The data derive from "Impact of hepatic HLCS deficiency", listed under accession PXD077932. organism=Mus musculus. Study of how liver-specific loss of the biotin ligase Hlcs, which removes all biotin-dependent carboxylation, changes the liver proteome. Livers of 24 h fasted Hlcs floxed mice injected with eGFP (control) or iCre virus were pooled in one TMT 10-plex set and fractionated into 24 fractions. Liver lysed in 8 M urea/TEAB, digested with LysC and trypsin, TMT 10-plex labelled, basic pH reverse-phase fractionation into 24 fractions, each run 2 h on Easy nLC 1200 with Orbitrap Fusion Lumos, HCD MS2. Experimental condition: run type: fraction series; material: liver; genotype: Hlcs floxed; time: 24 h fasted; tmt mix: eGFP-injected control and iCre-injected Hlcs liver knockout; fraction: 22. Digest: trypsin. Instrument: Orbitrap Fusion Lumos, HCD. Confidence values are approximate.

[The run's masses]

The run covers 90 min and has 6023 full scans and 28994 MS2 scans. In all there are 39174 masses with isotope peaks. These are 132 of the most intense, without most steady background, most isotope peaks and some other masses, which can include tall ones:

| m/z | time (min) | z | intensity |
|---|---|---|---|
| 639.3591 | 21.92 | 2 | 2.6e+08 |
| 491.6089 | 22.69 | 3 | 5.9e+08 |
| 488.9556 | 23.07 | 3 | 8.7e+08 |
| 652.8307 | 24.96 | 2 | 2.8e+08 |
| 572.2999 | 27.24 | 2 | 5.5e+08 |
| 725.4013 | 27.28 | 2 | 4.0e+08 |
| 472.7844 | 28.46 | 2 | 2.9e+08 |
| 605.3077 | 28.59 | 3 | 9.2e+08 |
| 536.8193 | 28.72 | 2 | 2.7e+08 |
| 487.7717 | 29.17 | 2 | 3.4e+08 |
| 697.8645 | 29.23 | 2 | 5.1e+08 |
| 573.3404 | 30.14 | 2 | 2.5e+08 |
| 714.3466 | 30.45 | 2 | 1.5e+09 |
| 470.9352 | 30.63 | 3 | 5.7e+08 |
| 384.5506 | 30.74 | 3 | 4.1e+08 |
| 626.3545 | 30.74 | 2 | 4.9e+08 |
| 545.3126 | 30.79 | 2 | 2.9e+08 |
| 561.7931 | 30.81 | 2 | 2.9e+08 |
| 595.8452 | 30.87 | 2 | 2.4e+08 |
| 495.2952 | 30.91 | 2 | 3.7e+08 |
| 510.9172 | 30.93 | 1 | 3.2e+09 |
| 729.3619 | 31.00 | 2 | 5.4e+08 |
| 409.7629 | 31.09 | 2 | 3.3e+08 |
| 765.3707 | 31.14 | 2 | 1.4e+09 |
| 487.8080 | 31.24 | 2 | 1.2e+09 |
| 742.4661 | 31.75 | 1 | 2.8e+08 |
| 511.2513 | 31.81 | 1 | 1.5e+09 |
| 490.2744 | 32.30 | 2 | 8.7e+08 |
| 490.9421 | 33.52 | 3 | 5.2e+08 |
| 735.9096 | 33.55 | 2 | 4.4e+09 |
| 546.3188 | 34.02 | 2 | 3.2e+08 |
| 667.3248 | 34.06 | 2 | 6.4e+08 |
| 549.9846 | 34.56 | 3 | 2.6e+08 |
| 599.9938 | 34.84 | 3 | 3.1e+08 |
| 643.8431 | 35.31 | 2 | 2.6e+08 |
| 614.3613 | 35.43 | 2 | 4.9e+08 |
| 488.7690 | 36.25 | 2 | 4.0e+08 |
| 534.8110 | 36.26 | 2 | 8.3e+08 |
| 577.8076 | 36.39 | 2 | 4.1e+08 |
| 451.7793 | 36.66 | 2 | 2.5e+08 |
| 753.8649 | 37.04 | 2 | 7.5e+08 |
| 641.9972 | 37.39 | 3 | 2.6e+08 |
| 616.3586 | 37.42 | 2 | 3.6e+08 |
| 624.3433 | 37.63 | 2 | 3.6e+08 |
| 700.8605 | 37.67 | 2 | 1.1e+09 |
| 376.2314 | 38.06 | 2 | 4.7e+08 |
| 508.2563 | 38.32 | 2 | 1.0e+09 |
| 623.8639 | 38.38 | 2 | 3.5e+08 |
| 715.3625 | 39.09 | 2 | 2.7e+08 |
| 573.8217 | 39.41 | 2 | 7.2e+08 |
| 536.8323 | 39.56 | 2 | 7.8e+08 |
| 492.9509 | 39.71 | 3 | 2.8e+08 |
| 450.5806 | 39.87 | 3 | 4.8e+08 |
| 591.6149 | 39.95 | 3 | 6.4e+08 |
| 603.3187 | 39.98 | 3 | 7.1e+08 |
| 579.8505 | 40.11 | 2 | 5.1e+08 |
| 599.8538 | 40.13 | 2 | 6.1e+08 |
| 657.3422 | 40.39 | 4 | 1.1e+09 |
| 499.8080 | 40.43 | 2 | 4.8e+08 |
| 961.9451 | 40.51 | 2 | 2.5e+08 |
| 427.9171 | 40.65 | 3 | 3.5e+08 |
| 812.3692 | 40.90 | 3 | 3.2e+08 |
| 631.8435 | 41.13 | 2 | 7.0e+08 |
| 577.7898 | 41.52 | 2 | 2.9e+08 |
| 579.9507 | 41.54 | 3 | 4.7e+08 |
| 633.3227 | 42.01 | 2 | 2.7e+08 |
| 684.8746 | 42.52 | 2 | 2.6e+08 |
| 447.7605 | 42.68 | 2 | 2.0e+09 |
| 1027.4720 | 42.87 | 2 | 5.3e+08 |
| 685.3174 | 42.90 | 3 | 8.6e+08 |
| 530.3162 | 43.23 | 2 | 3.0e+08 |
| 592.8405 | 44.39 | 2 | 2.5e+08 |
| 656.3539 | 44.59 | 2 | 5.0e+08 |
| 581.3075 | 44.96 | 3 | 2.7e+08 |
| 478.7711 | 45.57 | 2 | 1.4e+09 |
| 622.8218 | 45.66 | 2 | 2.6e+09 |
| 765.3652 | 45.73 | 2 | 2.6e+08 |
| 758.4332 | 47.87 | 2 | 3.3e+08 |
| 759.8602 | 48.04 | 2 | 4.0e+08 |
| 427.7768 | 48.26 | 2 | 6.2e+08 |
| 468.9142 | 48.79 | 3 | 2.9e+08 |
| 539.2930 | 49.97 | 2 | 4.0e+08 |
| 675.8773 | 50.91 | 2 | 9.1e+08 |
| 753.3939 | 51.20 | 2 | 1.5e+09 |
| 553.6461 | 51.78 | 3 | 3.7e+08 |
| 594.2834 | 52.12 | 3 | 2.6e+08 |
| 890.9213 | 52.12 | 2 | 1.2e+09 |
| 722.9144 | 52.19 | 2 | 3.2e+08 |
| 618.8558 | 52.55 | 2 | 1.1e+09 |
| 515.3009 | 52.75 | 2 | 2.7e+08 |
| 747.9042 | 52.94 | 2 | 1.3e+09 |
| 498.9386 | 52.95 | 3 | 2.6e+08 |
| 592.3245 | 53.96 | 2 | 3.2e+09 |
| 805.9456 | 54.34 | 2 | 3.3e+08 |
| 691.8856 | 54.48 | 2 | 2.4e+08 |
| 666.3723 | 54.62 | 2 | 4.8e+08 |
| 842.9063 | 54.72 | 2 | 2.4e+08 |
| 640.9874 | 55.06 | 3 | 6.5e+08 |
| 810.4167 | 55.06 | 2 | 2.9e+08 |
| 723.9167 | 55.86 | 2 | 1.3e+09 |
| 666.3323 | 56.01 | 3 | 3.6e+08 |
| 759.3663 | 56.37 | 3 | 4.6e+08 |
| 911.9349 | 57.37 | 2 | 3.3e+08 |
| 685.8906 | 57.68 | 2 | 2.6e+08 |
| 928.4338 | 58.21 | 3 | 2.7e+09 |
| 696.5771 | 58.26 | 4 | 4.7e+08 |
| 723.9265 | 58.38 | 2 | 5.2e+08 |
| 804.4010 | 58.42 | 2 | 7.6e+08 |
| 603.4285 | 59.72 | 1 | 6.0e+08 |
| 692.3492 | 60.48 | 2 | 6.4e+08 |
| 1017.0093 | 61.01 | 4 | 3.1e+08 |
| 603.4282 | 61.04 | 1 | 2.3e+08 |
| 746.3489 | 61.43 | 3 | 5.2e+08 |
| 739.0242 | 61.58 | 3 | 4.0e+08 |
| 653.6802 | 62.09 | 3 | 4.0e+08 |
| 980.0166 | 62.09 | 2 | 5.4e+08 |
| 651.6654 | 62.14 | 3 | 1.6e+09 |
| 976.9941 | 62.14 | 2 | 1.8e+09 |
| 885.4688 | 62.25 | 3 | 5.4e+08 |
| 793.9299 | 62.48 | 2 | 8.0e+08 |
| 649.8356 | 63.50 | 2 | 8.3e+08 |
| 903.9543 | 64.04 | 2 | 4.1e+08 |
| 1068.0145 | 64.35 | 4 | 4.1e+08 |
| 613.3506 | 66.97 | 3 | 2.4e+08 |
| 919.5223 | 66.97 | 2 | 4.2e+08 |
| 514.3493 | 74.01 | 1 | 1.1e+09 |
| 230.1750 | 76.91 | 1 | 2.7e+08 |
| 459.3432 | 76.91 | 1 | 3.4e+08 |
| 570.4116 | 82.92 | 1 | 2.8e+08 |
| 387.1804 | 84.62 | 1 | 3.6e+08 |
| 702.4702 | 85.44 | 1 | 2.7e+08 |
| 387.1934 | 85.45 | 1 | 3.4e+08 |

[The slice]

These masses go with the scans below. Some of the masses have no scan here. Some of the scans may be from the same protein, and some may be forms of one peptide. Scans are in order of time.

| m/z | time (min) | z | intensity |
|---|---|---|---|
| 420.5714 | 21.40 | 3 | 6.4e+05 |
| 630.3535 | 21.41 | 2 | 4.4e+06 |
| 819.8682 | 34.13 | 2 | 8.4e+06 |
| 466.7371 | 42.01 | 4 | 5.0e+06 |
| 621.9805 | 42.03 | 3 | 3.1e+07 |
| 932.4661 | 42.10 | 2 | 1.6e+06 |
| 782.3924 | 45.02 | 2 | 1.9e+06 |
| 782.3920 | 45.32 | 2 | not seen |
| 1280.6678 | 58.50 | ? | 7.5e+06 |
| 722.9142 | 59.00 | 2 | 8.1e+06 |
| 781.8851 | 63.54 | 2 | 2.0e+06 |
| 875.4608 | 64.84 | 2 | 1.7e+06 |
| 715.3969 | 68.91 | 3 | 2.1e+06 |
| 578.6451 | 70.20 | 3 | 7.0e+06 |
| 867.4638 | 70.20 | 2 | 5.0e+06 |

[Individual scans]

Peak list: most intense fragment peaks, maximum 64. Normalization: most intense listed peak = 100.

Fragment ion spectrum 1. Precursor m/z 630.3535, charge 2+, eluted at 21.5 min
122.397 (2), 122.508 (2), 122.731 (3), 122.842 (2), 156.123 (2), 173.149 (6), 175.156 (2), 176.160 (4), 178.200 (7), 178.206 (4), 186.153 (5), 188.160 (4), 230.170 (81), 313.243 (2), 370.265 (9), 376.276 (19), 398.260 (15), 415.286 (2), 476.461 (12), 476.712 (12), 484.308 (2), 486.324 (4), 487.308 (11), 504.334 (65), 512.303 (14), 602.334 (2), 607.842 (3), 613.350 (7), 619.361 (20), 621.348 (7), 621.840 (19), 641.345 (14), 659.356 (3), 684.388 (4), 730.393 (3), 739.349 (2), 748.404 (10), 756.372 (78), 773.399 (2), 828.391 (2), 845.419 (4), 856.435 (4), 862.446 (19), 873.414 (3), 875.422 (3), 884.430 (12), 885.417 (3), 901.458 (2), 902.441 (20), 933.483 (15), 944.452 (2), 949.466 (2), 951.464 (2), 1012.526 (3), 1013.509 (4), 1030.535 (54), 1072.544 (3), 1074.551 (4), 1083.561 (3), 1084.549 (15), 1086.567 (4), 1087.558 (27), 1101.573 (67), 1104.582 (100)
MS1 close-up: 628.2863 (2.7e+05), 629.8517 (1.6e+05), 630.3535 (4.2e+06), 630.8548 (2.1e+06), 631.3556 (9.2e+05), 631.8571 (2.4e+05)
Possible identities: {"(+229.16)-PANEDQK(+229.16)": 0.99}
From: 60 kDa heat shock protein, mitochondrial (Hspd1, P63038)
Fragment assignments:
mz,ion
230.170,whole tag
370.265,a2
376.276,y1
398.260,b2
484.308,a3
486.324,y2-18
487.308,y2-17
504.334,y2
512.303,b3
602.334,y3-17
613.350,a4
619.361,y3
621.348,precursor-18^2+
621.840,precursor-17^2+
641.345,b4
730.393,y4-18
739.349,b5-17
748.404,y4
756.372,b5
845.419,y5-17
856.435,a6
862.446,y5
884.430,b6
933.483,y6

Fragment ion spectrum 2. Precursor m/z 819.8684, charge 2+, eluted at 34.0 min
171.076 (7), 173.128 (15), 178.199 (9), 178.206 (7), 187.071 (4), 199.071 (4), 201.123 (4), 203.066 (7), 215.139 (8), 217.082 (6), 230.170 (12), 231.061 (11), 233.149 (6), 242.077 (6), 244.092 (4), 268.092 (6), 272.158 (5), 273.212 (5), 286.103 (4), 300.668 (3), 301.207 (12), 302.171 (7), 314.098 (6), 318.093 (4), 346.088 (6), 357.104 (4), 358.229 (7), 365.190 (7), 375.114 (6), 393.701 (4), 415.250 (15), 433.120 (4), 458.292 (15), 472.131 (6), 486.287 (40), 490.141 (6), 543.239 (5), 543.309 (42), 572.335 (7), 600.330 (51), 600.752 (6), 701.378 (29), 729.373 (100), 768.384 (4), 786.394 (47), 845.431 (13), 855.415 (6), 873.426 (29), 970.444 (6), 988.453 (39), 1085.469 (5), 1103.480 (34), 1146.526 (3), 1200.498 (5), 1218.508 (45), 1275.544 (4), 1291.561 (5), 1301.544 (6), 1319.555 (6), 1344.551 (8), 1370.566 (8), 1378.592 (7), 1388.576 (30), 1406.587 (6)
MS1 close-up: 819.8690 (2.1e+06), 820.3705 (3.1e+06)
Possible identities: {"(+229.16)-AGGAGGEGSDDDTSLT": 0.99}
From: START domain-containing protein 10 (Stard10, Q9JMD3)
Fragment assignments:
mz,ion
173.128,internal SL-28
187.071,internal GE
199.071,internal DT-18
201.123,internal SL
203.066,internal SD
215.139,y2-18
217.082,internal DT
230.170,whole tag
231.061,internal DD
233.149,y2
244.092,internal GGE
273.212,a1
301.207,b1
302.171,y3-18
318.093,internal SDD
346.088,internal DDD
358.229,b2
375.114,internal GSDD
415.250,b3
433.120,internal SDDD
458.292,a4
486.287,b4
543.309,b5
572.335,a6
600.330,b6
701.378,a7
729.373,b7
768.384,b8-18
786.394,b8
845.431,a9
855.415,b9-18
873.426,b9
970.444,b10-18
988.453,b10
1085.469,b11-18
1103.480,b11
1200.498,b12-18
1218.508,b12
1291.561,a13
1301.544,b13-18
1319.555,b13
1378.592,a14
1388.576,b14-18
1406.587,b14

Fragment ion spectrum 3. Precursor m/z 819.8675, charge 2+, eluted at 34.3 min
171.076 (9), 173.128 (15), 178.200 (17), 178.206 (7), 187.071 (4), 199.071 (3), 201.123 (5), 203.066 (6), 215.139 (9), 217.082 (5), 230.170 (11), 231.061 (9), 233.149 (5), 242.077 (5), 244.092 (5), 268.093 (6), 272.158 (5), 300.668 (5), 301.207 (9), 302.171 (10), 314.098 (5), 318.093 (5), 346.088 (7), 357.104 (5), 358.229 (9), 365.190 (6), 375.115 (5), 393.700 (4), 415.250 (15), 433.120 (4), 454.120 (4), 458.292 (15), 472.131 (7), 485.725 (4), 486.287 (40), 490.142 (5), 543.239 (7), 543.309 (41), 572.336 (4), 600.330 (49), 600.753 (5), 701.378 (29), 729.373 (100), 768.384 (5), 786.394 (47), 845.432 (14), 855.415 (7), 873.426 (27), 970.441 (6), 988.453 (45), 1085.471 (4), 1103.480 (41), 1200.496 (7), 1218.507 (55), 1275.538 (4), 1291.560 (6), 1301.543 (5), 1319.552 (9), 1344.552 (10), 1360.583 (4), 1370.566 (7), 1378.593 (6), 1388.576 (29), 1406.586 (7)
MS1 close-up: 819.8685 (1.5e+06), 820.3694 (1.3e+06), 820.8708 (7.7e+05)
Same precursor as scan 2 and at about the same time. The peaks in common include scan 2's b8, b9, b10, b11, b12, b13, b14 and y2.
Possible identities: {"(+229.16)-AGGAGGEGSDDDTSLT": 0.99}
From: START domain-containing protein 10 (Stard10, Q9JMD3)
Fragment assignments:
mz,ion
173.128,internal SL-28
187.071,internal GE
199.071,internal DT-18
201.123,internal SL
203.066,internal SD
215.139,y2-18
217.082,internal DT
230.170,whole tag
231.061,internal DD
233.149,y2
244.092,internal GGE
301.207,b1
302.171,y3-18
318.093,internal SDD
346.088,internal DDD
358.229,b2
375.115,internal GSDD
415.250,b3
433.120,internal SDDD
458.292,a4
486.287,b4
543.309,b5
572.336,a6
600.330,b6
701.378,a7
729.373,b7
768.384,b8-18
786.394,b8
845.432,a9
855.415,b9-18
873.426,b9
970.441,b10-18
988.453,b10
1085.471,b11-18
1103.480,b11
1200.496,b12-18
1218.507,b12
1291.560,a13
1301.543,b13-18
1319.552,b13
1378.593,a14
1388.576,b14-18
1406.586,b14

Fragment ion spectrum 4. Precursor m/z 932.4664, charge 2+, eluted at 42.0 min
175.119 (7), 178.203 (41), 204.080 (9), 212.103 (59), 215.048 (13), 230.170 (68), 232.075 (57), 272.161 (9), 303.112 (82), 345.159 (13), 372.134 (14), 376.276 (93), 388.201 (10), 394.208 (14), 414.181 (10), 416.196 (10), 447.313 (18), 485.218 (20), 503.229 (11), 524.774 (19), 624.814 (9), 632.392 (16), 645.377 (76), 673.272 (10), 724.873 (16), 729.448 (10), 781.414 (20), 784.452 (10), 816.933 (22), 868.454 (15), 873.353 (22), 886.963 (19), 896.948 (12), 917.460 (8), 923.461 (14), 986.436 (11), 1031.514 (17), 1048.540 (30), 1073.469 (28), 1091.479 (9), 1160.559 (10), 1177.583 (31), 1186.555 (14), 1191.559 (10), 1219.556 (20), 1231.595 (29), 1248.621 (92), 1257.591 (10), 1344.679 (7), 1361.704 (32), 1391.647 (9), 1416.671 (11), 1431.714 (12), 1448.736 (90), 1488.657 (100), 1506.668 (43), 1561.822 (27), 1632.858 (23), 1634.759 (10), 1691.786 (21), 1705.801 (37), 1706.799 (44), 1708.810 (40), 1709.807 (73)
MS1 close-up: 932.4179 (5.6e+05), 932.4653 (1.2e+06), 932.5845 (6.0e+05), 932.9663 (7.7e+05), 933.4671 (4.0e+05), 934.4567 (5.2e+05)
Possible identities: {"AC(+57.02)ALSIAESC(+57.02)RPGDK(+229.16)": 0.99}
From: Succinate dehydrogenase [ubiquinone] flavoprotein subunit, mitochondrial (Sdha, Q8K2B3)
Fragment assignments:
mz,ion
204.080,a2
230.170,whole tag
232.075,b2
272.161,internal ALS
303.112,b3
345.159,internal C(+57.02)AL
376.276,y1
388.201,a4
416.196,b4
485.218,b5-18
503.229,b5
524.774,y7^2+
624.814,y9^2+
645.377,y4
724.873,y11^2+
781.414,y12^2+
784.452,y5-17
816.933,y13^2+
896.948,y14^2+
923.461,precursor-18^2+
1031.514,y7-17
1048.540,y7
1160.559,y8-17
1177.583,y8
1191.559,a11
1219.556,b11
1231.595,y9-17
1248.621,y9
1344.679,y10-17
1361.704,y10
1431.714,y11-17
1448.736,y11
1488.657,b14
1561.822,y12
1632.858,y13

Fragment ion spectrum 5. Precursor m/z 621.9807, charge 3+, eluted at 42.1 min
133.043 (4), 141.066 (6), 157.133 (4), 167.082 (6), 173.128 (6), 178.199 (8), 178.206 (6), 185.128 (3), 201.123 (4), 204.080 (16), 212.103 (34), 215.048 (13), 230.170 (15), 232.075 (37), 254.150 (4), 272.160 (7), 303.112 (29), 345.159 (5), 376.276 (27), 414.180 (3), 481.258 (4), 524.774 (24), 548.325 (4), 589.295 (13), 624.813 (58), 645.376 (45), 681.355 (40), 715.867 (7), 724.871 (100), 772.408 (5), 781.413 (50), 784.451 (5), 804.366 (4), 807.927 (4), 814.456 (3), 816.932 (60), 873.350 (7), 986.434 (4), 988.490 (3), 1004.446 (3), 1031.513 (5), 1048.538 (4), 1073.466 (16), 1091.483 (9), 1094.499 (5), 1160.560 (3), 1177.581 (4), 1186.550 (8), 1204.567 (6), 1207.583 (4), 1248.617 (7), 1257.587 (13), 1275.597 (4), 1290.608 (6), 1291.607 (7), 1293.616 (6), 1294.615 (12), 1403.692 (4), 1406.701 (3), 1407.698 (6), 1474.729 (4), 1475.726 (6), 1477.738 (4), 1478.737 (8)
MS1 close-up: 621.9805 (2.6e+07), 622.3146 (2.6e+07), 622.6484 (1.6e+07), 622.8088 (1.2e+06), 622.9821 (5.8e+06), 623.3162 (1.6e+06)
The same neutral mass as scan 4, in a different charge state and at about the same time. The peaks in common include that scan's y7, y7^2+, y8, y9, y9^2+, y11^2+, y12^2+ and y13^2+.
Possible identities: {"AC(+57.02)ALSIAESC(+57.02)RPGDK(+229.16)": 0.99}
From: Succinate dehydrogenase [ubiquinone] flavoprotein subunit, mitochondrial (Sdha, Q8K2B3)
Fragment assignments:
mz,ion
133.043,C(cam) immonium
157.133,internal AL-28
173.128,internal LS-28
185.128,internal AL
201.123,internal LS
204.080,a2
230.170,whole tag
232.075,b2
254.150,internal ALS-18
272.160,internal ALS
303.112,b3
345.159,internal C(+57.02)AL
376.276,y1
481.258,y6^2+
524.774,y7^2+
548.325,y3
589.295,y8^2+
624.813,y9^2+
645.376,y4
681.355,y10^2+
715.867,y11-18^2+
724.871,y11^2+
772.408,y12-18^2+
781.413,y12^2+
784.451,y5-17
807.927,y13-18^2+
816.932,y13^2+
1031.513,y7-17
1048.538,y7
1160.560,y8-17
1177.581,y8
1248.617,y9

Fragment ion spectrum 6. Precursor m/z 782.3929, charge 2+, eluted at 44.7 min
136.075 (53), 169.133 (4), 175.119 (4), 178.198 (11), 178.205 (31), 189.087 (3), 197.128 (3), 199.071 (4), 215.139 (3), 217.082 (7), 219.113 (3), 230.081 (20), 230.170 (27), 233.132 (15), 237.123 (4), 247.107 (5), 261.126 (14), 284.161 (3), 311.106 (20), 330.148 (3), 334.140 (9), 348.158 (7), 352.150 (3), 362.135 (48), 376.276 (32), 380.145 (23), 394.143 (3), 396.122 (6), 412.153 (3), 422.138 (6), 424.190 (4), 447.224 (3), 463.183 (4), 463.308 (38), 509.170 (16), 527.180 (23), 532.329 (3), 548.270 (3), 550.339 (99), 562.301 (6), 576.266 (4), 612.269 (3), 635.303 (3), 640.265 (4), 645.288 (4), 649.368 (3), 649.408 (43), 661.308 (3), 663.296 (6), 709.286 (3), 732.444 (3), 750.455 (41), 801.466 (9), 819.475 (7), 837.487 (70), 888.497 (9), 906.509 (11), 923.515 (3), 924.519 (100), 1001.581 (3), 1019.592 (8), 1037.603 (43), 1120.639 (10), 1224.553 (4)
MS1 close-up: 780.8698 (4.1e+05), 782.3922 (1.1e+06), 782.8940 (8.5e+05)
Possible identities: {"DTYM(+15.99)LSSTVSSK(+229.16)": 0.99}
From: Phosphopentomutase (Pgm2, Q7TSV4)
Fragment assignments:
mz,ion
136.075,Y immonium
189.087,a2
199.071,b2-18
217.082,b2
230.170,whole tag
233.132,internal M(+15.99)L-28
261.126,internal M(+15.99)L
311.106,internal YM(+15.99)
330.148,internal M(+15.99)LS-18
348.158,internal M(+15.99)LS
352.150,a3
362.135,b3-18
376.276,y1
380.145,b3
394.143,internal TYM(+15.99)-18
412.153,internal TYM(+15.99)
424.190,internal YM(+15.99)L
463.183,b4-64
463.308,y2
509.170,b4-18
527.180,b4
532.329,y3-18
550.339,y3
576.266,b5-64
612.269,a5
640.265,b5
649.408,y4
663.296,b6-64
709.286,b6-18
732.444,y5-18
750.455,y5
819.475,y6-18
837.487,y6
906.509,y7-18
924.519,y7
1019.592,y8-18
1037.603,y8
1120.639,y9-64

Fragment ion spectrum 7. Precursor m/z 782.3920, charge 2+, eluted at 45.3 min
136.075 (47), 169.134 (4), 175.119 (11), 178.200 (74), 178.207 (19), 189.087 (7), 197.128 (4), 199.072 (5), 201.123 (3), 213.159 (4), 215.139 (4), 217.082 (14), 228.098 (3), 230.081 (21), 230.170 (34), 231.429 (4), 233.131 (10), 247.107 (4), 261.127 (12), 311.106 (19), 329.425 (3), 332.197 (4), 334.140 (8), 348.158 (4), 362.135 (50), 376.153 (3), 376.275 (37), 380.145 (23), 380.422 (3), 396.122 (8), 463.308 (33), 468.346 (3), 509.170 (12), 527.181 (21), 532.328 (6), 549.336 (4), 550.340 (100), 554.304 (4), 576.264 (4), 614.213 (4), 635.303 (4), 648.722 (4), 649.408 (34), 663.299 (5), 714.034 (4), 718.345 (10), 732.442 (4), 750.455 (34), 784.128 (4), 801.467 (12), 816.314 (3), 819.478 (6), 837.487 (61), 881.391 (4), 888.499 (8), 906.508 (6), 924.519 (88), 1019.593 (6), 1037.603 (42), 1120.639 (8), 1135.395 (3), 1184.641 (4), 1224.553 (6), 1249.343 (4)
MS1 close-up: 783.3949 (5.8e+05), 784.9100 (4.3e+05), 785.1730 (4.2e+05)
The same precursor as scan 6. The peaks in common include scan 6's y1, y2, y3, y4, y5, y6, y7 and y8.
Possible identities: {"DTYM(+15.99)LSSTVSSK(+229.16)": 0.99}
From: Phosphopentomutase (Pgm2, Q7TSV4)
Fragment assignments:
mz,ion
136.075,Y immonium
189.087,a2
199.072,b2-18
201.123,internal LS
217.082,b2
230.170,whole tag
233.131,internal M(+15.99)L-28
261.127,internal M(+15.99)L
311.106,internal YM(+15.99)
348.158,internal M(+15.99)LS
362.135,b3-18
376.275,y1
380.145,b3
463.308,y2
509.170,b4-18
527.181,b4
532.328,y3-18
550.340,y3
576.264,b5-64
649.408,y4
663.299,b6-64
732.442,y5-18
750.455,y5
819.478,y6-18
837.487,y6
906.508,y7-18
924.519,y7
1019.593,y8-18
1037.603,y8
1120.639,y9-64
1184.641,y9

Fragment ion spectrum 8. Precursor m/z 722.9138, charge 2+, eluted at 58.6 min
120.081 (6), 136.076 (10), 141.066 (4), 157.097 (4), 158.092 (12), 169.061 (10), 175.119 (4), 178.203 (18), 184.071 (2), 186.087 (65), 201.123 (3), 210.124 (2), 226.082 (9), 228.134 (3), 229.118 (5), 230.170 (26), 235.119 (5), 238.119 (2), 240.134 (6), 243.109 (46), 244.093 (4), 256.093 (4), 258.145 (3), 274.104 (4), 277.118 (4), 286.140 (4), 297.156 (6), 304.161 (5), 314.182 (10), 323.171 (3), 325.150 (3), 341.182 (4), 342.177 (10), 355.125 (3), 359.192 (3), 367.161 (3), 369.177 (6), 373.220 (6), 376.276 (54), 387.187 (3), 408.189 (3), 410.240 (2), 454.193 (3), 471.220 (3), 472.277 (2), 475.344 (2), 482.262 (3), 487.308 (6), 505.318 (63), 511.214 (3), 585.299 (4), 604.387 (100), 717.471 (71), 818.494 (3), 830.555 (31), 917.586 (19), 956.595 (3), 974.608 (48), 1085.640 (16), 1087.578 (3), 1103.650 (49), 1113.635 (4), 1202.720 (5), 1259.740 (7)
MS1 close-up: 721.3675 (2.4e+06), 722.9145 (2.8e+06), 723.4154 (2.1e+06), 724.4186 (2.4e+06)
Possible identities: {"NAGVEGSLIVEK(+229.16)": 0.99}
From: 60 kDa heat shock protein, mitochondrial (Hspd1, P63038)
Fragment assignments:
mz,ion
157.097,internal GV
158.092,a2
169.061,b2-17
186.087,b2
201.123,internal SL
226.082,b3-17
228.134,internal AGV
229.118,internal VE
230.170,whole tag
240.134,internal GSL-18
243.109,b3
256.093,internal EGS-18
258.145,internal GSL
274.104,internal EGS
286.140,internal GVE
314.182,a4
325.150,b4-17
342.177,b4
376.276,y1
387.187,internal EGSL
454.193,b5-17
471.220,b5
487.308,y2-18
505.318,y2
511.214,b6-17
604.387,y3
717.471,y4
830.555,y5
917.586,y6
956.595,y7-18
974.608,y7
1085.640,y8-18
1103.650,y8
1202.720,y9
1259.740,y10

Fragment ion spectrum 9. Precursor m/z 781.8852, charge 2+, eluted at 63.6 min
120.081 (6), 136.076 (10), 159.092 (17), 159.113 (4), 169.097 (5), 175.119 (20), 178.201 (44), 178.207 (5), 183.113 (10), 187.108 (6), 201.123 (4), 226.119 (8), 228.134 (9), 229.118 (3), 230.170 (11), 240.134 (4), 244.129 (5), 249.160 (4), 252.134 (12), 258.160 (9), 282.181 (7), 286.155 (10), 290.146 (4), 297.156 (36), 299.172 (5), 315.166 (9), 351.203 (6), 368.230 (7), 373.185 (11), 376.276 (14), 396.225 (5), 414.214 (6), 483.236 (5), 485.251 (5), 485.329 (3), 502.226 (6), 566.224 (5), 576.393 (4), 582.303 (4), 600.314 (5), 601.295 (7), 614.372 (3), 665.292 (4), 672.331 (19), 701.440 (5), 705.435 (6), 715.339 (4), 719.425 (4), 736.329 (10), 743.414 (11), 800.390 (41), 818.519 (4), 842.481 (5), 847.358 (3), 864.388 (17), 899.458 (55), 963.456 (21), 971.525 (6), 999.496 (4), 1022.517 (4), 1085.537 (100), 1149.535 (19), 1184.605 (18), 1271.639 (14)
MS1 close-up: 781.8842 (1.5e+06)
Possible identities: {"AGVSVWVQAVEM(+15.99)DR": 0.99}
From: START domain-containing protein 10 (Stard10, Q9JMD3)
Fragment assignments:
mz,ion
159.092,W immonium
175.119,y1
226.119,internal GVS-18
228.134,b3
244.129,internal GVS
290.146,y2
297.156,b4-18
299.172,internal VQA
315.166,b4
373.185,y3-64
396.225,b5-18
414.214,internal WVQ
485.251,internal WVQA
502.226,y4-64
566.224,y4
582.303,b6-18
600.314,b6
601.295,y5-64
665.292,y5
672.331,y6-64
736.329,y6
800.390,y7-64
847.358,y7-17
864.388,y7
899.458,y8-64
963.456,y8
1085.537,y9-64
1149.535,y9
1184.605,y10-64
1271.639,y11-64

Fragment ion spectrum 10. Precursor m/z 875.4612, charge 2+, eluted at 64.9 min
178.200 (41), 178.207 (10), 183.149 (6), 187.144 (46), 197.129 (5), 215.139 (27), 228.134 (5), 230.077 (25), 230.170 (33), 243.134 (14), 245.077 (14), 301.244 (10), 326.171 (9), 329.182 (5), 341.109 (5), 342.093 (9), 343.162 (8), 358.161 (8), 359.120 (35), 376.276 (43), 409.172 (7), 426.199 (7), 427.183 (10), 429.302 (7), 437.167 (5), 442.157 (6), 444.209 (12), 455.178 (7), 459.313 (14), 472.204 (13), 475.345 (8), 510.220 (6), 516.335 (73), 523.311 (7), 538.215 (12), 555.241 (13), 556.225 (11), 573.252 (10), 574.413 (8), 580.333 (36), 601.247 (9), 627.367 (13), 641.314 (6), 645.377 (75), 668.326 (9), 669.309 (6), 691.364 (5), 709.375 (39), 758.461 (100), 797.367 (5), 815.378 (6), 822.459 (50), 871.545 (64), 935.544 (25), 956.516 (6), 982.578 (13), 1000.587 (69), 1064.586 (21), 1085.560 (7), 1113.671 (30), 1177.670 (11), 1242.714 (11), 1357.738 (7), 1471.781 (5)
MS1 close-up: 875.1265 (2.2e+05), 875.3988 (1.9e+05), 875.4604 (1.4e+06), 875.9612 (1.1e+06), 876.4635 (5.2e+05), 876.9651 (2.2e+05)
Possible identities: {"TLNDELEIIEGM(+15.99)K(+229.16)": 0.99}
From: 60 kDa heat shock protein, mitochondrial (Hspd1, P63038)
Fragment assignments:
mz,ion
187.144,a2
197.129,b2-18
215.139,b2
230.170,whole tag
329.182,b3
341.109,internal NDE-18
343.162,internal LND
358.161,internal DEL
359.120,internal NDE
376.276,y1
426.199,b4-18
427.183,b4-17
444.209,b4
459.313,y2-64
472.204,internal LNDE
516.335,y3-64
523.311,y2
555.241,b5-18
556.225,b5-17
573.252,b5
580.333,y3
645.377,y4-64
668.326,b6-18
669.309,b6-17
691.364,y4-18
709.375,y4
758.461,y5-64
797.367,b7-18
815.378,b7
822.459,y5
871.545,y6-64
935.544,y6
1000.587,y7-64
1064.586,y7
1113.671,y8-64
1177.670,y8
1242.714,y9-64
1357.738,y10-64
1471.781,y11-64

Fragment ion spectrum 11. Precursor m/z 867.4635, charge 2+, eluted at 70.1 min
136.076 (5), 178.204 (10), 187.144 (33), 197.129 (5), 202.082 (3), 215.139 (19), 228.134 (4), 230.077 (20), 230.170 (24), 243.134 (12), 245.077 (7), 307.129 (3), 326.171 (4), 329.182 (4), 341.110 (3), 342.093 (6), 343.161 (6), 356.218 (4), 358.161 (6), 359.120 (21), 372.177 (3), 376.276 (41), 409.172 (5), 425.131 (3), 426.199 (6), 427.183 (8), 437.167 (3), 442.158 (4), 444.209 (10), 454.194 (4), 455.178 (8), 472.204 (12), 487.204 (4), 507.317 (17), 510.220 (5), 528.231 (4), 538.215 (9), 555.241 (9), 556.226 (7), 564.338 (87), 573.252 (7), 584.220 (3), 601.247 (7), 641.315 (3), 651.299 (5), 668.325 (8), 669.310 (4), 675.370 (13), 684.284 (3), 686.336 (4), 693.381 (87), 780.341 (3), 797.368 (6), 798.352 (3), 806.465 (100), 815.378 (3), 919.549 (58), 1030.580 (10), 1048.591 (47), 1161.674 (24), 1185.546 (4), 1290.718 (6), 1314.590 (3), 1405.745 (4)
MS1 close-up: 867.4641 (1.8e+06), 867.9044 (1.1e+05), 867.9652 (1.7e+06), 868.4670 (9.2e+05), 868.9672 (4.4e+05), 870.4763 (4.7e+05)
Relative to scan 10, the neutral mass is about 16.00 Da lighter. Shared peaks include that scan's b2, b3, b4, b5, b7 and y1. Moved by the same mass: that scan's y2 to 507.317, y3 to 564.338, y4 to 693.381, y5 to 806.465, y6 to 919.549.
Possible identities: {"TLNDELEIIEGMK(+229.16)": 0.99}
From: 60 kDa heat shock protein, mitochondrial (Hspd1, P63038)
Fragment assignments:
mz,ion
187.144,a2
197.129,b2-18
202.082,internal ND-28
215.139,b2
228.134,internal LN
230.077,internal ND
230.170,whole tag
243.134,internal EL
245.077,internal DE
329.182,b3
341.110,internal NDE-18
343.161,internal LND
356.218,internal LEI
358.161,internal DEL
359.120,internal NDE
372.177,internal ELE
376.276,y1
426.199,b4-18
427.183,b4-17
444.209,b4
472.204,internal LNDE
487.204,internal DELE
507.317,y2
555.241,b5-18
556.226,b5-17
564.338,y3
573.252,b5
668.325,b6-18
669.310,b6-17
675.370,y4-18
686.336,b6
693.381,y4
797.368,b7-18
798.352,b7-17
806.465,y5
815.378,b7
919.549,y6
1030.580,y7-18
1048.591,y7
1161.674,y8
1290.718,y9
1405.745,y10

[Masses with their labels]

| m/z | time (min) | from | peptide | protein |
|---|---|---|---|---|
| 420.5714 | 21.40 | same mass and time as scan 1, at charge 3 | (+229.16)-PANEDQK(+229.16) | Hspd1 |
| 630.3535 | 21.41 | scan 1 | (+229.16)-PANEDQK(+229.16) | Hspd1 |
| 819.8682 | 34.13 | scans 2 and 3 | (+229.16)-AGGAGGEGSDDDTSLT | Stard10 |
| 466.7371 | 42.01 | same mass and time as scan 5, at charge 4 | AC(+57.02)ALSIAESC(+57.02)RPGDK(+229.16) | Sdha |
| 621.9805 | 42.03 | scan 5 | AC(+57.02)ALSIAESC(+57.02)RPGDK(+229.16) | Sdha |
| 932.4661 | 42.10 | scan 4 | AC(+57.02)ALSIAESC(+57.02)RPGDK(+229.16) | Sdha |
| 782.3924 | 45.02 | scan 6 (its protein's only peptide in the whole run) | DTYM(+15.99)LSSTVSSK(+229.16) | Pgm2 (rests on one peptide) |
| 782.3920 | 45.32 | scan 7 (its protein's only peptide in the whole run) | DTYM(+15.99)LSSTVSSK(+229.16) | Pgm2 (rests on one peptide) |
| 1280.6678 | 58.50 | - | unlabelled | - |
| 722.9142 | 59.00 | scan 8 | NAGVEGSLIVEK(+229.16) | Hspd1 |
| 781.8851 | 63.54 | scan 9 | AGVSVWVQAVEM(+15.99)DR | Stard10 |
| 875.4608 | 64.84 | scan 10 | TLNDELEIIEGM(+15.99)K(+229.16) | Hspd1 |
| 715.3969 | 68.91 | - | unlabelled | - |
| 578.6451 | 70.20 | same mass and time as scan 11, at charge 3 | TLNDELEIIEGMK(+229.16) | Hspd1 |
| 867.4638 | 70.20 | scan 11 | TLNDELEIIEGMK(+229.16) | Hspd1 |

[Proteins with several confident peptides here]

- Scans 1, 8, 10 and 11: 3 peptides of 60 kDa heat shock protein, mitochondrial (Hspd1, P63038). These scans cover residues 206-218, 456-462 and 482-493 of its 573 residues.
- Scans 2, 3 and 9: 2 peptides of START domain-containing protein 10 (Stard10, Q9JMD3). These scans cover residues 50-63 and 276-291 of its 291 residues.